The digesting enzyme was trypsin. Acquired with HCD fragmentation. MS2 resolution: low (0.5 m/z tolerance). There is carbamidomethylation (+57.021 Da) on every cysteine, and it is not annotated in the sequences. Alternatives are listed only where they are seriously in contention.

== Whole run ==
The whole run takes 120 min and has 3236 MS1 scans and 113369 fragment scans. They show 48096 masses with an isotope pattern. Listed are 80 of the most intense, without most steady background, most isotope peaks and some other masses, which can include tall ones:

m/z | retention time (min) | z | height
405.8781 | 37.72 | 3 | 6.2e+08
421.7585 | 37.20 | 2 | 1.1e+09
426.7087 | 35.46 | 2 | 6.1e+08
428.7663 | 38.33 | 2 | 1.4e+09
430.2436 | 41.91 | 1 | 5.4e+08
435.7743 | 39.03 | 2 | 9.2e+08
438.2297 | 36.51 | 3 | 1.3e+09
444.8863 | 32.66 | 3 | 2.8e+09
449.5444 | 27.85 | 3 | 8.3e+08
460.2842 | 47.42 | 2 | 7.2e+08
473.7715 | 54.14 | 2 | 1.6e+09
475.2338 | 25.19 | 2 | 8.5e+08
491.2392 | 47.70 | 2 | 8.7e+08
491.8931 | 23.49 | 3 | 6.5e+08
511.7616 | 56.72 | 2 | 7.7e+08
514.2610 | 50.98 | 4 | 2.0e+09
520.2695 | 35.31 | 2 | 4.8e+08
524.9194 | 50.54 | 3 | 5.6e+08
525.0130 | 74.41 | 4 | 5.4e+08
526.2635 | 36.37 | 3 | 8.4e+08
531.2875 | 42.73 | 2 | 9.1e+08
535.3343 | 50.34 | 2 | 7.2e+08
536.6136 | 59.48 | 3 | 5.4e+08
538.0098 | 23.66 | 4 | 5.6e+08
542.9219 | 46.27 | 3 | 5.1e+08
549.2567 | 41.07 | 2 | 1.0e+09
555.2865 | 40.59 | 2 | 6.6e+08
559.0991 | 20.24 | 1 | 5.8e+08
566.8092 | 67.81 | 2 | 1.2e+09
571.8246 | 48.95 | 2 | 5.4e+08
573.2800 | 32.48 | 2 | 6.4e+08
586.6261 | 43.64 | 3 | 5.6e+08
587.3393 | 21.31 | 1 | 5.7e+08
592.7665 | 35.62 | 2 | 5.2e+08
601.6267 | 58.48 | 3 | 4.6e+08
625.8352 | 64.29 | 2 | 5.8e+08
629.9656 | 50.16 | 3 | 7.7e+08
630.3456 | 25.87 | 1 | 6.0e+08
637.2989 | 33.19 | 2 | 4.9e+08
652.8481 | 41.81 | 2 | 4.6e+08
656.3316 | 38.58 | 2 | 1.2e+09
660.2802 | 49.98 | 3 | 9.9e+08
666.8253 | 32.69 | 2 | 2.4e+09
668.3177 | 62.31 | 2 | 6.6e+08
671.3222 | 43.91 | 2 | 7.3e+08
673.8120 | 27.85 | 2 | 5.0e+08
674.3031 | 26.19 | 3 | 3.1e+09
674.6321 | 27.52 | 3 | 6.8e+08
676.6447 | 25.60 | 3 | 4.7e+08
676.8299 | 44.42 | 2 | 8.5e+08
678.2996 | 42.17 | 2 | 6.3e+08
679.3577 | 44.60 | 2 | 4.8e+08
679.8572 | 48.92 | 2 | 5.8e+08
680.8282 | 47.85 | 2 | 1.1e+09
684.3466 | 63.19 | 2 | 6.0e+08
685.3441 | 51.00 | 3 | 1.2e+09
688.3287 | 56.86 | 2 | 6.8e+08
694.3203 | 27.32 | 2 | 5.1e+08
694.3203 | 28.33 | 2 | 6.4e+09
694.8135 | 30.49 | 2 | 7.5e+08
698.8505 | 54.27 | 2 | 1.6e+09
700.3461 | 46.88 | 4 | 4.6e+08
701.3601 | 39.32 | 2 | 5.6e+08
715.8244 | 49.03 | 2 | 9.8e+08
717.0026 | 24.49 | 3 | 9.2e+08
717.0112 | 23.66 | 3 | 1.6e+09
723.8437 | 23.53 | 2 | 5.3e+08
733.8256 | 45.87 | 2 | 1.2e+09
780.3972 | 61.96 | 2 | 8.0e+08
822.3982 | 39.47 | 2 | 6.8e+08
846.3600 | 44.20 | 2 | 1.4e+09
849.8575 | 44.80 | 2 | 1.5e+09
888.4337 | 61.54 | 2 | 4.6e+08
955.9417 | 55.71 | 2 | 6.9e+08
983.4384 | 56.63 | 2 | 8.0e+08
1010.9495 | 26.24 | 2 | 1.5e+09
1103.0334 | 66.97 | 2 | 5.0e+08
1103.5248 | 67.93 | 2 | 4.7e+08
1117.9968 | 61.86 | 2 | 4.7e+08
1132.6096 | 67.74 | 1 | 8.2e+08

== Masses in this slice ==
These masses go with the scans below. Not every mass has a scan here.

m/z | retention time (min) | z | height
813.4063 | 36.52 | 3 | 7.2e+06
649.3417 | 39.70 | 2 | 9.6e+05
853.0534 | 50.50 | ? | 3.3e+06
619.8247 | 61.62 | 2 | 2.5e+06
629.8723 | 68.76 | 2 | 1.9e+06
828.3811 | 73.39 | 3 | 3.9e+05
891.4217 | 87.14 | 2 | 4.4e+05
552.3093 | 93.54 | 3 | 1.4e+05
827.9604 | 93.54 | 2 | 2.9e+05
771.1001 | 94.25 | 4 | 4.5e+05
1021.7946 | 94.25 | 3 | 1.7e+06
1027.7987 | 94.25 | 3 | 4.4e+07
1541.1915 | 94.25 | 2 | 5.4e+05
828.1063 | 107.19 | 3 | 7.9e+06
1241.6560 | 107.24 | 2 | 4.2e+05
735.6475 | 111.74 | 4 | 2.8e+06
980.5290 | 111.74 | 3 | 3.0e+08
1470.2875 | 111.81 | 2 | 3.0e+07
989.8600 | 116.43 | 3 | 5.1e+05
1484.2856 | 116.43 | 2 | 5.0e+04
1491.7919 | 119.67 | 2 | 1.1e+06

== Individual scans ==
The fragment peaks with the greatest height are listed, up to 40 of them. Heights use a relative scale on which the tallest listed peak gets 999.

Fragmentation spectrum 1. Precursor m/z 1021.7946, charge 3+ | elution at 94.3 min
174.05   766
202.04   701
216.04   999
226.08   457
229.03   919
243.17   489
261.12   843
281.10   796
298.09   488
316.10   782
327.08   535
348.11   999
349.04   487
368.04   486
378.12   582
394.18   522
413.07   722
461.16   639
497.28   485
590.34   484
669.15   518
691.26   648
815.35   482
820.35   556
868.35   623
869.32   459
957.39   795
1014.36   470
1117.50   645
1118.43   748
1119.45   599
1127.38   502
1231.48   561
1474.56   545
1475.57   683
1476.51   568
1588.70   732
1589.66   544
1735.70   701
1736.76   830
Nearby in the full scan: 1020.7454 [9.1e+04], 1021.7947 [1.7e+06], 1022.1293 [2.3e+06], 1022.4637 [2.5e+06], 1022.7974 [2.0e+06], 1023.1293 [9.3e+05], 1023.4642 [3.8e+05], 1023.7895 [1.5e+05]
Peak assignments: 261.12 [y2 +NK] | 348.11 [y3 +S] | 461.16 [y4 +L] | 590.34 [y5 +E] | 691.26 [y6 +T] | 820.35 [y7 +E] | 957.39 [y8 +H] | 1117.50 [y9 +C] | 1474.56 [y12 +DEI] | 868.35 [y14^2 +FL] | 1475.57 [y26^2] | 202.04 [b2 +NS] | 413.07 [b5 +GD(-h2o)G] | 815.35 [b8 +CLE] | 243.17 [y2-H2O] | 669.15 [b7-NH3] | 174.05 [a2]
ID: NSGD(-h2o)GCLESQLSVFLDEICHETELSNK
Estimated probability: 60%
Also possible: NSGDGCLE(-h2o)SQLSVFLDEICHETELSNK (10%); NSGDGCLES(-h2o)QLSVFLDEICHETELSNK (5%); NSGDGCLESQLS(-h2o)VFLDEICHETELSNK (5%); something else (20%)
These differ only in where the modification sits.

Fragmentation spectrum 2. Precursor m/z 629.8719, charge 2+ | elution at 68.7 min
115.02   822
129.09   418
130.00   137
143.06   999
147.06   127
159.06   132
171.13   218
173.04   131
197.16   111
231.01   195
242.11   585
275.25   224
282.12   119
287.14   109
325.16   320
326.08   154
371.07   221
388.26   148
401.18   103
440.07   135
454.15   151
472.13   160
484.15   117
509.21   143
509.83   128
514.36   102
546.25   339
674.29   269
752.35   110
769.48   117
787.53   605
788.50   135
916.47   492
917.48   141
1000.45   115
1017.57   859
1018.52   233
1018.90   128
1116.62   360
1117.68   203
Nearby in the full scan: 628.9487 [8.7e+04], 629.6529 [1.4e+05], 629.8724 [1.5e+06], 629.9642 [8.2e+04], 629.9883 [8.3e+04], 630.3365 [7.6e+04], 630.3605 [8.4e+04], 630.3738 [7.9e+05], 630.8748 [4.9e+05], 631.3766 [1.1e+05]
Peak assignments: 147.06 [y1 +K] | 275.25 [y2 +K] | 388.26 [y3 +L] | 546.25 [y5 +SA] | 674.29 [y6 +Q] | 787.53 [y7 +L] | 916.47 [y8 +E] | 1017.57 [y9 +T] | 509.21 [y9^2] | 1116.62 [y10 +V] | 143.06 [b1 +(carb)-V] | 242.11 [b2 +V] | 472.13 [b4 +TE] | 129.09 [y1-H2O] | 769.48 [y7-H2O] | 1000.45 [y9-NH3] | 325.16 [b3-H2O] | 454.15 [b4-H2O] | 115.02 [a1] | 788.50 [y7 iso1] | 917.48 [y8 iso1] | 1018.52 [y9 iso1] | 1117.68 [y10 iso1]
ID: (carb)-VVTELQSALKK
Estimated probability: 85%
Also possible: something else (15%)

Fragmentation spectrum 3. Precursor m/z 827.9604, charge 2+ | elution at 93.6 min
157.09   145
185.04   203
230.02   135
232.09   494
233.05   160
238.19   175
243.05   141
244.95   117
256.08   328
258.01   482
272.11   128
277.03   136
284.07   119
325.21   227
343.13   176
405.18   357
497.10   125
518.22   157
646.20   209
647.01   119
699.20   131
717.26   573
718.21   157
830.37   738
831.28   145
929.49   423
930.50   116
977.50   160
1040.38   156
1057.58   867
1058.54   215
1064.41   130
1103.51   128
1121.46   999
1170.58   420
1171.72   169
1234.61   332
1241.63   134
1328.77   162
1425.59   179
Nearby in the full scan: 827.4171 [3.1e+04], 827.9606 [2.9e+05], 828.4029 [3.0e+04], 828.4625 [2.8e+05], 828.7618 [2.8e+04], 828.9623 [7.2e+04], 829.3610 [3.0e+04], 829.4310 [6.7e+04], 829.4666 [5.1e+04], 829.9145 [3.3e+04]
Peak assignments: 232.09 [y2 +GR] | 646.20 [y6] | 717.26 [y7 +A] | 830.37 [y8 +L] | 929.49 [y9 +V] | 1057.58 [y10 +Q] | 1170.58 [y11 +L] | 1241.63 [y12 +A] | 1328.77 [y13 +S] | 1425.59 [y14 +P] | 230.02 [b3 +AAS] | 157.09 [y1-H2O] | 699.20 [y7-H2O] | 718.21 [y7 iso1] | 831.28 [y8 iso1] | 930.50 [y9 iso1] | 1058.54 [y10 iso1] | 1171.72 [y11 iso1]
ID: AASPSALQVLASVLDGR
Estimated probability: 99%
Also possible: n/a

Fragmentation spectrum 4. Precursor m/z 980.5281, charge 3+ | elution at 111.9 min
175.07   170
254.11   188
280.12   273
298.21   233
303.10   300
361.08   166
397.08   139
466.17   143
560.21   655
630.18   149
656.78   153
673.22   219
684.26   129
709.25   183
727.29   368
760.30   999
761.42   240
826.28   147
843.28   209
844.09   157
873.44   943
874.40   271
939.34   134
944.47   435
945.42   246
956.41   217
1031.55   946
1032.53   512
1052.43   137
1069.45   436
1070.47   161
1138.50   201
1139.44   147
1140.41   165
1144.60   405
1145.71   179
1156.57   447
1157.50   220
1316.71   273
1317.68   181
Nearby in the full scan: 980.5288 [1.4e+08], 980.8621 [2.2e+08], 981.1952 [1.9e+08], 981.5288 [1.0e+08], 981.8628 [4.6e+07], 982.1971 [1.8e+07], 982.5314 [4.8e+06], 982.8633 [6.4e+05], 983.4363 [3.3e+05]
Peak assignments: 175.07 [y1 +R] | 303.10 [y2 +Q] | 560.21 [y5 +GAE] | 673.22 [y6 +L] | 760.30 [y7 +S] | 873.44 [y8 +L] | 944.47 [y9 +A] | 1031.55 [y10 +S] | 1144.60 [y11 +L] | 1316.71 [y13 +TA] | 361.08 [b4] | 630.18 [b7 +PTA] | 843.28 [b9 +NV] | 956.41 [b10 +L] | 1069.45 [b11 +L] | 1156.57 [b12 +S] | 727.29 [b15^2 +PLS] | 826.28 [b9-NH3] | 939.34 [b10-NH3] | 1052.43 [b11-NH3] | 1138.50 [b12-H2O] | 761.42 [y7 iso1] | 874.40 [y8 iso1] | 945.42 [y9 iso1] | 1032.53 [y10 iso1] | 1070.47 [b11 iso1] | 1139.44 [b12-H2O iso1] | 1145.71 [y11 iso1] | 1157.50 [b12 iso1] | 1317.68 [y13 iso1]
ID: SGESPTANVLLSPLSVATALSALSLGAEQR
Estimated probability: 99%
Also possible: n/a

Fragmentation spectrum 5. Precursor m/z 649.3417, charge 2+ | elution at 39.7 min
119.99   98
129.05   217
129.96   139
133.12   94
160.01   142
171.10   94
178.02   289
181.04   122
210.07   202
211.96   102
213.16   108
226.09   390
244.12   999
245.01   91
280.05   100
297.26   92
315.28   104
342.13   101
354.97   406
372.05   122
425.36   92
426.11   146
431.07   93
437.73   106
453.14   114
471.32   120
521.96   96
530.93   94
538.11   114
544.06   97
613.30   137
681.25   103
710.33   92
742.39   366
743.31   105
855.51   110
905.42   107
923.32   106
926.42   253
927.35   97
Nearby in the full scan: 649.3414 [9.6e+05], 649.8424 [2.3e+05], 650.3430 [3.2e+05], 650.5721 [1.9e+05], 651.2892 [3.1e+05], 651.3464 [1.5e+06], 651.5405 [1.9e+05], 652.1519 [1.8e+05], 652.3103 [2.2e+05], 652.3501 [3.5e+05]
Peak assignments: 471.32 [y5] | 613.30 [y7 +AA] | 742.39 [y8 +E] | 855.51 [y9 +L] | 926.42 [y10 +A] | 372.05 [b3 +QDQ] | 129.05 [y1-H2O] | 354.97 [b3-NH3] | 426.11 [b4-NH3] | 538.11 [b5-H2O] | 923.32 [b10-H2O] | 226.09 [b2-H2O or y2-H2O] | 244.12 [y2 or b2] | 743.31 [y8 iso1] | 927.35 [y10 iso1]
ID: QDQALEAAGGLPK
Estimated probability: 99%
Also possible: n/a

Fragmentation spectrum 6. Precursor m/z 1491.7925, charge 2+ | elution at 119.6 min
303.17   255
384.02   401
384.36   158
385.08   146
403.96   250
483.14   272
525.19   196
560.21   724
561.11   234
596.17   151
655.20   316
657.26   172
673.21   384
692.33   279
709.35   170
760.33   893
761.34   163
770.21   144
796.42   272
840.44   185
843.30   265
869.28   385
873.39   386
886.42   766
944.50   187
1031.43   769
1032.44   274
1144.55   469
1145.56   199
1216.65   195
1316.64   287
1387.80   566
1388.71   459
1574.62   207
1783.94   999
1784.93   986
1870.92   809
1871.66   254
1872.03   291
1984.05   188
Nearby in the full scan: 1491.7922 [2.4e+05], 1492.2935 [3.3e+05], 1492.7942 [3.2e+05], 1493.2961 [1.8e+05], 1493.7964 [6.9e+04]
Peak assignments: nothing assigned
ID: no peptide assigned

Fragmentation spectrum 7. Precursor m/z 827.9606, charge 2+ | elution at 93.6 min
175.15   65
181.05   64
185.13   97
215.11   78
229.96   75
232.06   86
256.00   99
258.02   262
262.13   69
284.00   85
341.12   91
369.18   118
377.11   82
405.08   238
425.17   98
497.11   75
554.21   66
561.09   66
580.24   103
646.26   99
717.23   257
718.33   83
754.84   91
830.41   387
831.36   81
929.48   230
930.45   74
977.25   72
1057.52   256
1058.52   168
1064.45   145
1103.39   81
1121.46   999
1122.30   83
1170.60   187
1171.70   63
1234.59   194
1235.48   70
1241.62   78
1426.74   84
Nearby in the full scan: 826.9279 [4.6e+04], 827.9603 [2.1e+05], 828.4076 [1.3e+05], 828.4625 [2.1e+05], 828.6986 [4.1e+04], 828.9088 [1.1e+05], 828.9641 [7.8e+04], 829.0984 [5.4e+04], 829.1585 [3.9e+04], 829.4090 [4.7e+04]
Same precursor as scan 3 and at about the same time. Recurring here: scan 3's y2, y6, y7, y8, y9, y10, y11 and y12.
Peak assignments: 175.15 [y1 +R] | 232.06 [y2 +G] | 646.26 [y6] | 717.23 [y7 +A] | 830.41 [y8 +L] | 929.48 [y9 +V] | 1057.52 [y10 +Q] | 1170.60 [y11 +L] | 1241.62 [y12 +A] | 229.96 [b3 +AAS] | 215.11 [y2-NH3] | 580.24 [b7-H2O] | 718.33 [y7 iso1] | 831.36 [y8 iso1] | 930.45 [y9 iso1] | 1058.52 [y10 iso1] | 1171.70 [y11 iso1]
ID: AASPSALQVLASVLDGR
Estimated probability: 99%
Also possible: n/a

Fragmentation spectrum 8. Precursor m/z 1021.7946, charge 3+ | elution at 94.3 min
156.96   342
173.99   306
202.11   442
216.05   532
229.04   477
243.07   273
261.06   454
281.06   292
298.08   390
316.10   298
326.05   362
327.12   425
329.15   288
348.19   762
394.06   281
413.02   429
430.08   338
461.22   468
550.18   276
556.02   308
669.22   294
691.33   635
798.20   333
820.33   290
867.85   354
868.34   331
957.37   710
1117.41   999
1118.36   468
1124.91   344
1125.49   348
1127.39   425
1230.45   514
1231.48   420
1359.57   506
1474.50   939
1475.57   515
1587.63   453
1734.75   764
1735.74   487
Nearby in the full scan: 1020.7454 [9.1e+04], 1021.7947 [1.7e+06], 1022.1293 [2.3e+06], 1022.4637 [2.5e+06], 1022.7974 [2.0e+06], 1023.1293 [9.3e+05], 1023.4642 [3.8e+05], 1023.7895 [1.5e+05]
Peak assignments: 261.06 [y2 +NK] | 348.19 [y3 +S] | 461.22 [y4 +L] | 691.33 [y6 +TE] | 820.33 [y7 +E] | 957.37 [y8 +H] | 1117.41 [y9 +C] | 1359.57 [y11 +EI] | 1474.50 [y12 +D] | 1587.63 [y13 +L] | 1734.75 [y14 +F] | 867.85 [y14^2] | 1125.49 [y19^2] | 202.11 [b2 +NS] | 413.02 [b5 +GD(-h2o)G] | 243.07 [y2-H2O] | 550.18 [y9-H2O^2] | 669.22 [b7-NH3] | 798.20 [b8-NH3] | 173.99 [a2] | 1230.45 [b12 or y10] | 1118.36 [y9 iso1] | 1475.57 [y12 iso1] | 1735.74 [y14 iso1]
ID: NSGD(-h2o)GCLESQLSVFLDEICHETELSNK
Estimated probability: 80%
Also possible: something else (20%)

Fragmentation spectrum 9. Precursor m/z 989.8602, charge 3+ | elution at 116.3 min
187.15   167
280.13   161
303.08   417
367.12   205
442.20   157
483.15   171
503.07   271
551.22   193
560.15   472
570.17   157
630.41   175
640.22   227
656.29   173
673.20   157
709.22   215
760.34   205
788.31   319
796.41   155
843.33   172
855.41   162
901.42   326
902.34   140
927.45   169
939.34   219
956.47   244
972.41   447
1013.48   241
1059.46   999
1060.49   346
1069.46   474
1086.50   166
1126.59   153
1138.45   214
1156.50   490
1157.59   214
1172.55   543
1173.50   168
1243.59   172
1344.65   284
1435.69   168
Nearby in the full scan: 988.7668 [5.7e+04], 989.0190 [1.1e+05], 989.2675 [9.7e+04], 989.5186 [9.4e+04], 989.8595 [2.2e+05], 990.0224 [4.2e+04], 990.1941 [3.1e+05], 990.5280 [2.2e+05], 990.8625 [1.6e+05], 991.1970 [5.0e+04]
Compared with scan 4, this peptide measures about 28.00 Da heavier. Shared peaks include scan 4's b9, b10, b11, b12, y2, y5 and y6. Shifted by that mass: that scan's y7 to 788.31, y8 to 901.42, y9 to 972.41, y10 to 1059.46, y11 to 1172.55.
Peak assignments: 303.08 [y2 +QR] | 503.07 [y4 +AE] | 560.15 [y5 +G] | 673.20 [y6 +L] | 788.31 [y7 +S(fo)] | 901.42 [y8 +L] | 972.41 [y9 +A] | 1059.46 [y10 +S] | 1172.55 [y11 +L] | 1243.59 [y12 +A] | 1344.65 [y13 +T] | 280.13 [b6^2] | 843.33 [b9 +ANV] | 956.47 [b10 +L] | 1069.46 [b11 +L] | 1156.50 [b12 +S] | 656.29 [y6-NH3] | 939.34 [b10-NH3] | 1138.45 [b12-H2O] | 1435.69 [b15-H2O] | 902.34 [y8 iso1] | 1060.49 [y10 iso1] | 1157.59 [b12 iso1] | 1173.50 [y11 iso1]
ID: SGESPTANVLLSPLSVATALSALS(fo)LGAEQR
Estimated probability: 85%
Also possible: something else (15%)

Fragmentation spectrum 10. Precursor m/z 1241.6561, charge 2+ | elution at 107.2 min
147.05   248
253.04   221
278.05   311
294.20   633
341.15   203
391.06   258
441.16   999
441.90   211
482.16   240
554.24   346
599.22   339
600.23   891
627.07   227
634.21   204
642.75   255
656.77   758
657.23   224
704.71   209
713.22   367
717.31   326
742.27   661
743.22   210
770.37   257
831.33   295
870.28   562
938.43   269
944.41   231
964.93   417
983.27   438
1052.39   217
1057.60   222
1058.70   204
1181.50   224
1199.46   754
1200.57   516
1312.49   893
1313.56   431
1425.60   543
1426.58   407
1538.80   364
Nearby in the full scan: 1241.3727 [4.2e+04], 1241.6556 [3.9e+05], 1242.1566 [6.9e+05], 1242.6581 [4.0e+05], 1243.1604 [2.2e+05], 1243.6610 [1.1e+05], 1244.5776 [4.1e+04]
Peak assignments: 147.05 [y1 +K] | 294.20 [y2 +F] | 441.16 [y3 +F] | 554.24 [y4 +I] | 717.31 [y5 +Y] | 831.33 [y6 +N] | 944.41 [y7 +L] | 1057.60 [y8 +L] | 642.75 [y10^2 +LI] | 627.07 [b5] | 742.27 [b6 +D] | 870.28 [b7 +Q] | 983.27 [b8 +L] | 1199.46 [b10 +TD] | 600.23 [b10^2] | 1312.49 [b11 +L] | 656.77 [b11^2] | 1425.60 [b12 +I] | 713.22 [b12^2] | 1538.80 [b13 +L] | 964.93 [b16^2 +LNY] | 1181.50 [b10-H2O] | 599.22 [a5] | 743.22 [b6 iso1] | 1200.57 [b10 iso1] | 1313.56 [b11 iso1] | 1426.58 [b12 iso1]
ID: LFNDHDQLTDLILLNYIFFK
Estimated probability: 99%
Also possible: n/a

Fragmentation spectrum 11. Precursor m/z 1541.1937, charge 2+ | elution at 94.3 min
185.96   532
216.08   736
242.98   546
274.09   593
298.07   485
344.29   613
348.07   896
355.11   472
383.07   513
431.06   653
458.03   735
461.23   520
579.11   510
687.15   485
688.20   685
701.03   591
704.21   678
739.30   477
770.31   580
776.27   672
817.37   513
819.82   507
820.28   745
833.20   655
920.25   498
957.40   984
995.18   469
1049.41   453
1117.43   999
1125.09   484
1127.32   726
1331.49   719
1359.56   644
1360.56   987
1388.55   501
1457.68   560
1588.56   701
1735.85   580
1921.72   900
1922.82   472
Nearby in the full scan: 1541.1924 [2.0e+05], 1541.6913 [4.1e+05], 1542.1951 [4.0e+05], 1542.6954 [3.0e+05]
Peak assignments: 348.07 [y3 +SNK] | 461.23 [y4 +L] | 820.28 [y7 +ETE] | 957.40 [y8 +H] | 1117.43 [y9 +C] | 1359.56 [y11 +EI] | 1125.09 [y19^2] | 431.06 [b5] | 704.21 [b7 +CL] | 833.20 [b8 +E] | 920.25 [b9 +S] | 242.98 [y2-H2O] | 687.15 [b7-NH3]
ID: NSGDGCLESQLSVFLDEICHETELSNK
Estimated probability: 90%
Also possible: n/a

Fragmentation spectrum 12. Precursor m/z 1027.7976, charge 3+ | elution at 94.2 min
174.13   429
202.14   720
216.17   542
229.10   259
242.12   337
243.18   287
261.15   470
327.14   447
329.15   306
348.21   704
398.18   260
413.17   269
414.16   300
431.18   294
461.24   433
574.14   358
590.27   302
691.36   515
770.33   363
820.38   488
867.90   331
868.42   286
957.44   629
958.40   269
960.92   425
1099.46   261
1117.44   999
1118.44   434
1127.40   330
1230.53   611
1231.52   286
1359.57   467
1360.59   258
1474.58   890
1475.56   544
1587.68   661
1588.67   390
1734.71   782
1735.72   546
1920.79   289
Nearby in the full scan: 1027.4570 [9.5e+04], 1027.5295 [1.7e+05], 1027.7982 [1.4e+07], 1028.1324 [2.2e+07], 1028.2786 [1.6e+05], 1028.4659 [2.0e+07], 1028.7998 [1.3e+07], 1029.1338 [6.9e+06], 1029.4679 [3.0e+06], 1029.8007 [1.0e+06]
The same neutral mass as scan 11, in a different charge state and at about the same time. Recurring here: that scan's b5, y3, y4, y7, y8, y9 and y11.
Peak assignments: 261.15 [y2 +NK] | 348.21 [y3 +S] | 461.24 [y4 +L] | 590.27 [y5 +E] | 691.36 [y6 +T] | 820.38 [y7 +E] | 957.44 [y8 +H] | 1117.44 [y9 +C] | 1230.53 [y10 +I] | 1359.57 [y11 +E] | 1474.58 [y12 +D] | 1587.68 [y13 +L] | 1734.71 [y14 +F] | 867.90 [y14^2] | 1920.79 [y16 +SV] | 960.92 [y16^2] | 202.14 [b2 +NS] | 431.18 [b5 +GDG] | 216.17 [b5^2] | 1099.46 [y9-H2O] | 413.17 [b5-H2O] | 574.14 [b6-NH3] | 174.13 [a2] | 958.40 [y8 iso1] | 1118.44 [y9 iso1] | 1231.52 [y10 iso1] | 1360.59 [y11 iso1] | 1475.56 [y12 iso1] | 1588.67 [y13 iso1] | 1735.72 [y14 iso1]
ID: NSGDGCLESQLSVFLDEICHETELSNK
Estimated probability: 99%
Also possible: n/a

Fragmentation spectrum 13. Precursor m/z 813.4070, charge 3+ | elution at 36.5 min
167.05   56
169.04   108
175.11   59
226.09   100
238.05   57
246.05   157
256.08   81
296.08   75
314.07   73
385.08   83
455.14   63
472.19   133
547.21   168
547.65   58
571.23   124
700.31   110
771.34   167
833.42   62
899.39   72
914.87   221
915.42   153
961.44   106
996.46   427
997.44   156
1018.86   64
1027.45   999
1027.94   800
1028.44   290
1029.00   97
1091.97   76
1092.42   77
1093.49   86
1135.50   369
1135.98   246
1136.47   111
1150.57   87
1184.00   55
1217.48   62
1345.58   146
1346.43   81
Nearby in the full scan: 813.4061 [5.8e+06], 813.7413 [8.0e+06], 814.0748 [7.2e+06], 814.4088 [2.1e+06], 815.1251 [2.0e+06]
Peak assignments: 175.11 [y1 +R] | 246.05 [y2 +A] | 472.19 [y4 +PE] | 571.23 [y5 +V] | 700.31 [y6 +E] | 771.34 [y7 +A] | 899.39 [y8 +Q] | 996.46 [y9 +P] | 1093.49 [y10 +P] | 547.21 [y10^2] | 1150.57 [y11 +G] | 914.87 [y17^2] | 1027.45 [y19^2 +PQ] | 1092.42 [y20^2 +E] | 1135.50 [y21^2 +S] | 1184.00 [y22^2 +P] | 169.04 [b2 +AP] | 256.08 [b3 +S] | 385.08 [b4 +E] | 1217.48 [b11] | 1345.58 [b13 +AG] | 455.14 [y4-NH3] | 238.05 [b3-H2O] | 997.44 [y9 iso1] | 1346.43 [b13 iso1]
ID: APSEPQPRPQEAGPPQAEVPEAR
Estimated probability: 99%
Also possible: n/a

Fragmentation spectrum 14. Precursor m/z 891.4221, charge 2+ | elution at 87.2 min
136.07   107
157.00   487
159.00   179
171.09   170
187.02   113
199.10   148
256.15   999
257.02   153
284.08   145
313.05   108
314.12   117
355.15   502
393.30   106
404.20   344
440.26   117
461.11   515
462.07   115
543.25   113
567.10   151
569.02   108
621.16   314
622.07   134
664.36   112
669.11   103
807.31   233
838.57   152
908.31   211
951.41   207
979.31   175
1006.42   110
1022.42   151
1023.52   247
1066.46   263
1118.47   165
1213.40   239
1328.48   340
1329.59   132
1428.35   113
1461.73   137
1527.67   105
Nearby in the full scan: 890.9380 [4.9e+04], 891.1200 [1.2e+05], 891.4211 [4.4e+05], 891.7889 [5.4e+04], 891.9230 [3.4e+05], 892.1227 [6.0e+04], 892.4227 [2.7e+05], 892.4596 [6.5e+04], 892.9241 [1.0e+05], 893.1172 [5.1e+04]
Peak assignments: 404.20 [y3 +PCK] | 461.11 [y4 +G] | 621.16 [y5 +C] | 807.31 [y6 +W] | 908.31 [y7 +T] | 979.31 [y8 +A] | 1066.46 [y9 +S] | 1213.40 [y10 +F] | 1328.48 [y11 +D] | 157.00 [b1 +(carb)-L] | 256.15 [b2 +V] | 355.15 [b3 +V] | 159.00 [immonium W] | 462.07 [y4 iso1] | 622.07 [y5 iso1] | 1329.59 [y11 iso1]
ID: (carb)-LVVVDFSATWCGPCK
Estimated probability: 90%
Also possible: n/a

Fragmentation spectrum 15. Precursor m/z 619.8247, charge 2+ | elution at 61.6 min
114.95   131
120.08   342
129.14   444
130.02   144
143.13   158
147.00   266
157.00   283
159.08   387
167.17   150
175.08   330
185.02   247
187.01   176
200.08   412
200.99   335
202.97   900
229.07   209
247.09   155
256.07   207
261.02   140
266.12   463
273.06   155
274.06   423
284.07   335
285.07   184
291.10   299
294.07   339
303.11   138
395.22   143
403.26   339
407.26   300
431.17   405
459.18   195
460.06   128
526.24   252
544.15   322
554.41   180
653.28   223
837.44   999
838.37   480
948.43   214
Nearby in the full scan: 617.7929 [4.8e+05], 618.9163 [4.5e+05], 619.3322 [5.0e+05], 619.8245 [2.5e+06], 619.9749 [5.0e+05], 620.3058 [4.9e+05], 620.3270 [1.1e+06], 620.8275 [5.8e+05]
Peak assignments: 147.00 [y1 +K] | 294.07 [y2 +F] | 407.26 [y3 +L] | 554.41 [y4 +F] | 653.28 [y5 +V] | 837.44 [y7 +PS] | 202.97 [b2 +SD] | 274.06 [b3 +A] | 948.43 [y8-NH3] | 185.02 [b2-H2O] | 256.07 [b3-H2O] | 175.08 [a2] | 120.08 [immonium F] | 838.37 [y7 iso1]
ID: SDAQPSVFLFK
Estimated probability: 99%
Also possible: n/a

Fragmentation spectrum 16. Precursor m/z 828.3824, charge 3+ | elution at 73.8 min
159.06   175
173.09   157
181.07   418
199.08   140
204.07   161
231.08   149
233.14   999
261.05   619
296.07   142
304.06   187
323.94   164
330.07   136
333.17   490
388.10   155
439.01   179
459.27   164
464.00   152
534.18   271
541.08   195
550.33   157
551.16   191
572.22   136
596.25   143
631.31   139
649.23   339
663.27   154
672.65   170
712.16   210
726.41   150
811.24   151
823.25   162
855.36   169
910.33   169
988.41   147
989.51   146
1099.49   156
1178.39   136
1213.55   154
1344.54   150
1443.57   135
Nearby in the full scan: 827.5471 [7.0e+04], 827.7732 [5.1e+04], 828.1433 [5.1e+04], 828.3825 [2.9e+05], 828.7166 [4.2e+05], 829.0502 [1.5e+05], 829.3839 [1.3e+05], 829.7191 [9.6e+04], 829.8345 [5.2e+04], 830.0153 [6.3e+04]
Peak assignments: nothing assigned
ID: unknown

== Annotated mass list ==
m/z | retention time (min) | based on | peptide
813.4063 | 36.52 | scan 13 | APSEPQPRPQEAGPPQAEVPEAR
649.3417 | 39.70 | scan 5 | QDQALEAAGGLPK
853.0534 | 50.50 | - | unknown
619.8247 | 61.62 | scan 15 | SDAQPSVFLFK
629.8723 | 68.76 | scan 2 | (carb)-VVTELQSALKK
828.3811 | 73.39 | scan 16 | unknown
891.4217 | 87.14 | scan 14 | (carb)-LVVVDFSATWCGPCK
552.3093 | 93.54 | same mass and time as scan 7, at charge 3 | AASPSALQVLASVLDGR
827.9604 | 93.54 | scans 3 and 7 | AASPSALQVLASVLDGR
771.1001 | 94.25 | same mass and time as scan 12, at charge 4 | NSGDGCLESQLSVFLDEICHETELSNK
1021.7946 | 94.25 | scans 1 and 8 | NSGD(-h2o)GCLESQLSVFLDEICHETELSNK (uncertain)
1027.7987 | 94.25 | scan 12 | NSGDGCLESQLSVFLDEICHETELSNK
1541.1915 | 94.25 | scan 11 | NSGDGCLESQLSVFLDEICHETELSNK
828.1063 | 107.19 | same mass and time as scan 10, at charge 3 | LFNDHDQLTDLILLNYIFFK
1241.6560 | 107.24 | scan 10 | LFNDHDQLTDLILLNYIFFK
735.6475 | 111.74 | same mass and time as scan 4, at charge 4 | SGESPTANVLLSPLSVATALSALSLGAEQR
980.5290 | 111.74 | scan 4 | SGESPTANVLLSPLSVATALSALSLGAEQR
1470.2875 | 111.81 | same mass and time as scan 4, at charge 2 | SGESPTANVLLSPLSVATALSALSLGAEQR
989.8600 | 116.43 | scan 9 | SGESPTANVLLSPLSVATALSALS(fo)LGAEQR
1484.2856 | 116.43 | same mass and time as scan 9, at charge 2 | SGESPTANVLLSPLSVATALSALS(fo)LGAEQR
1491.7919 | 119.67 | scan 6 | unknown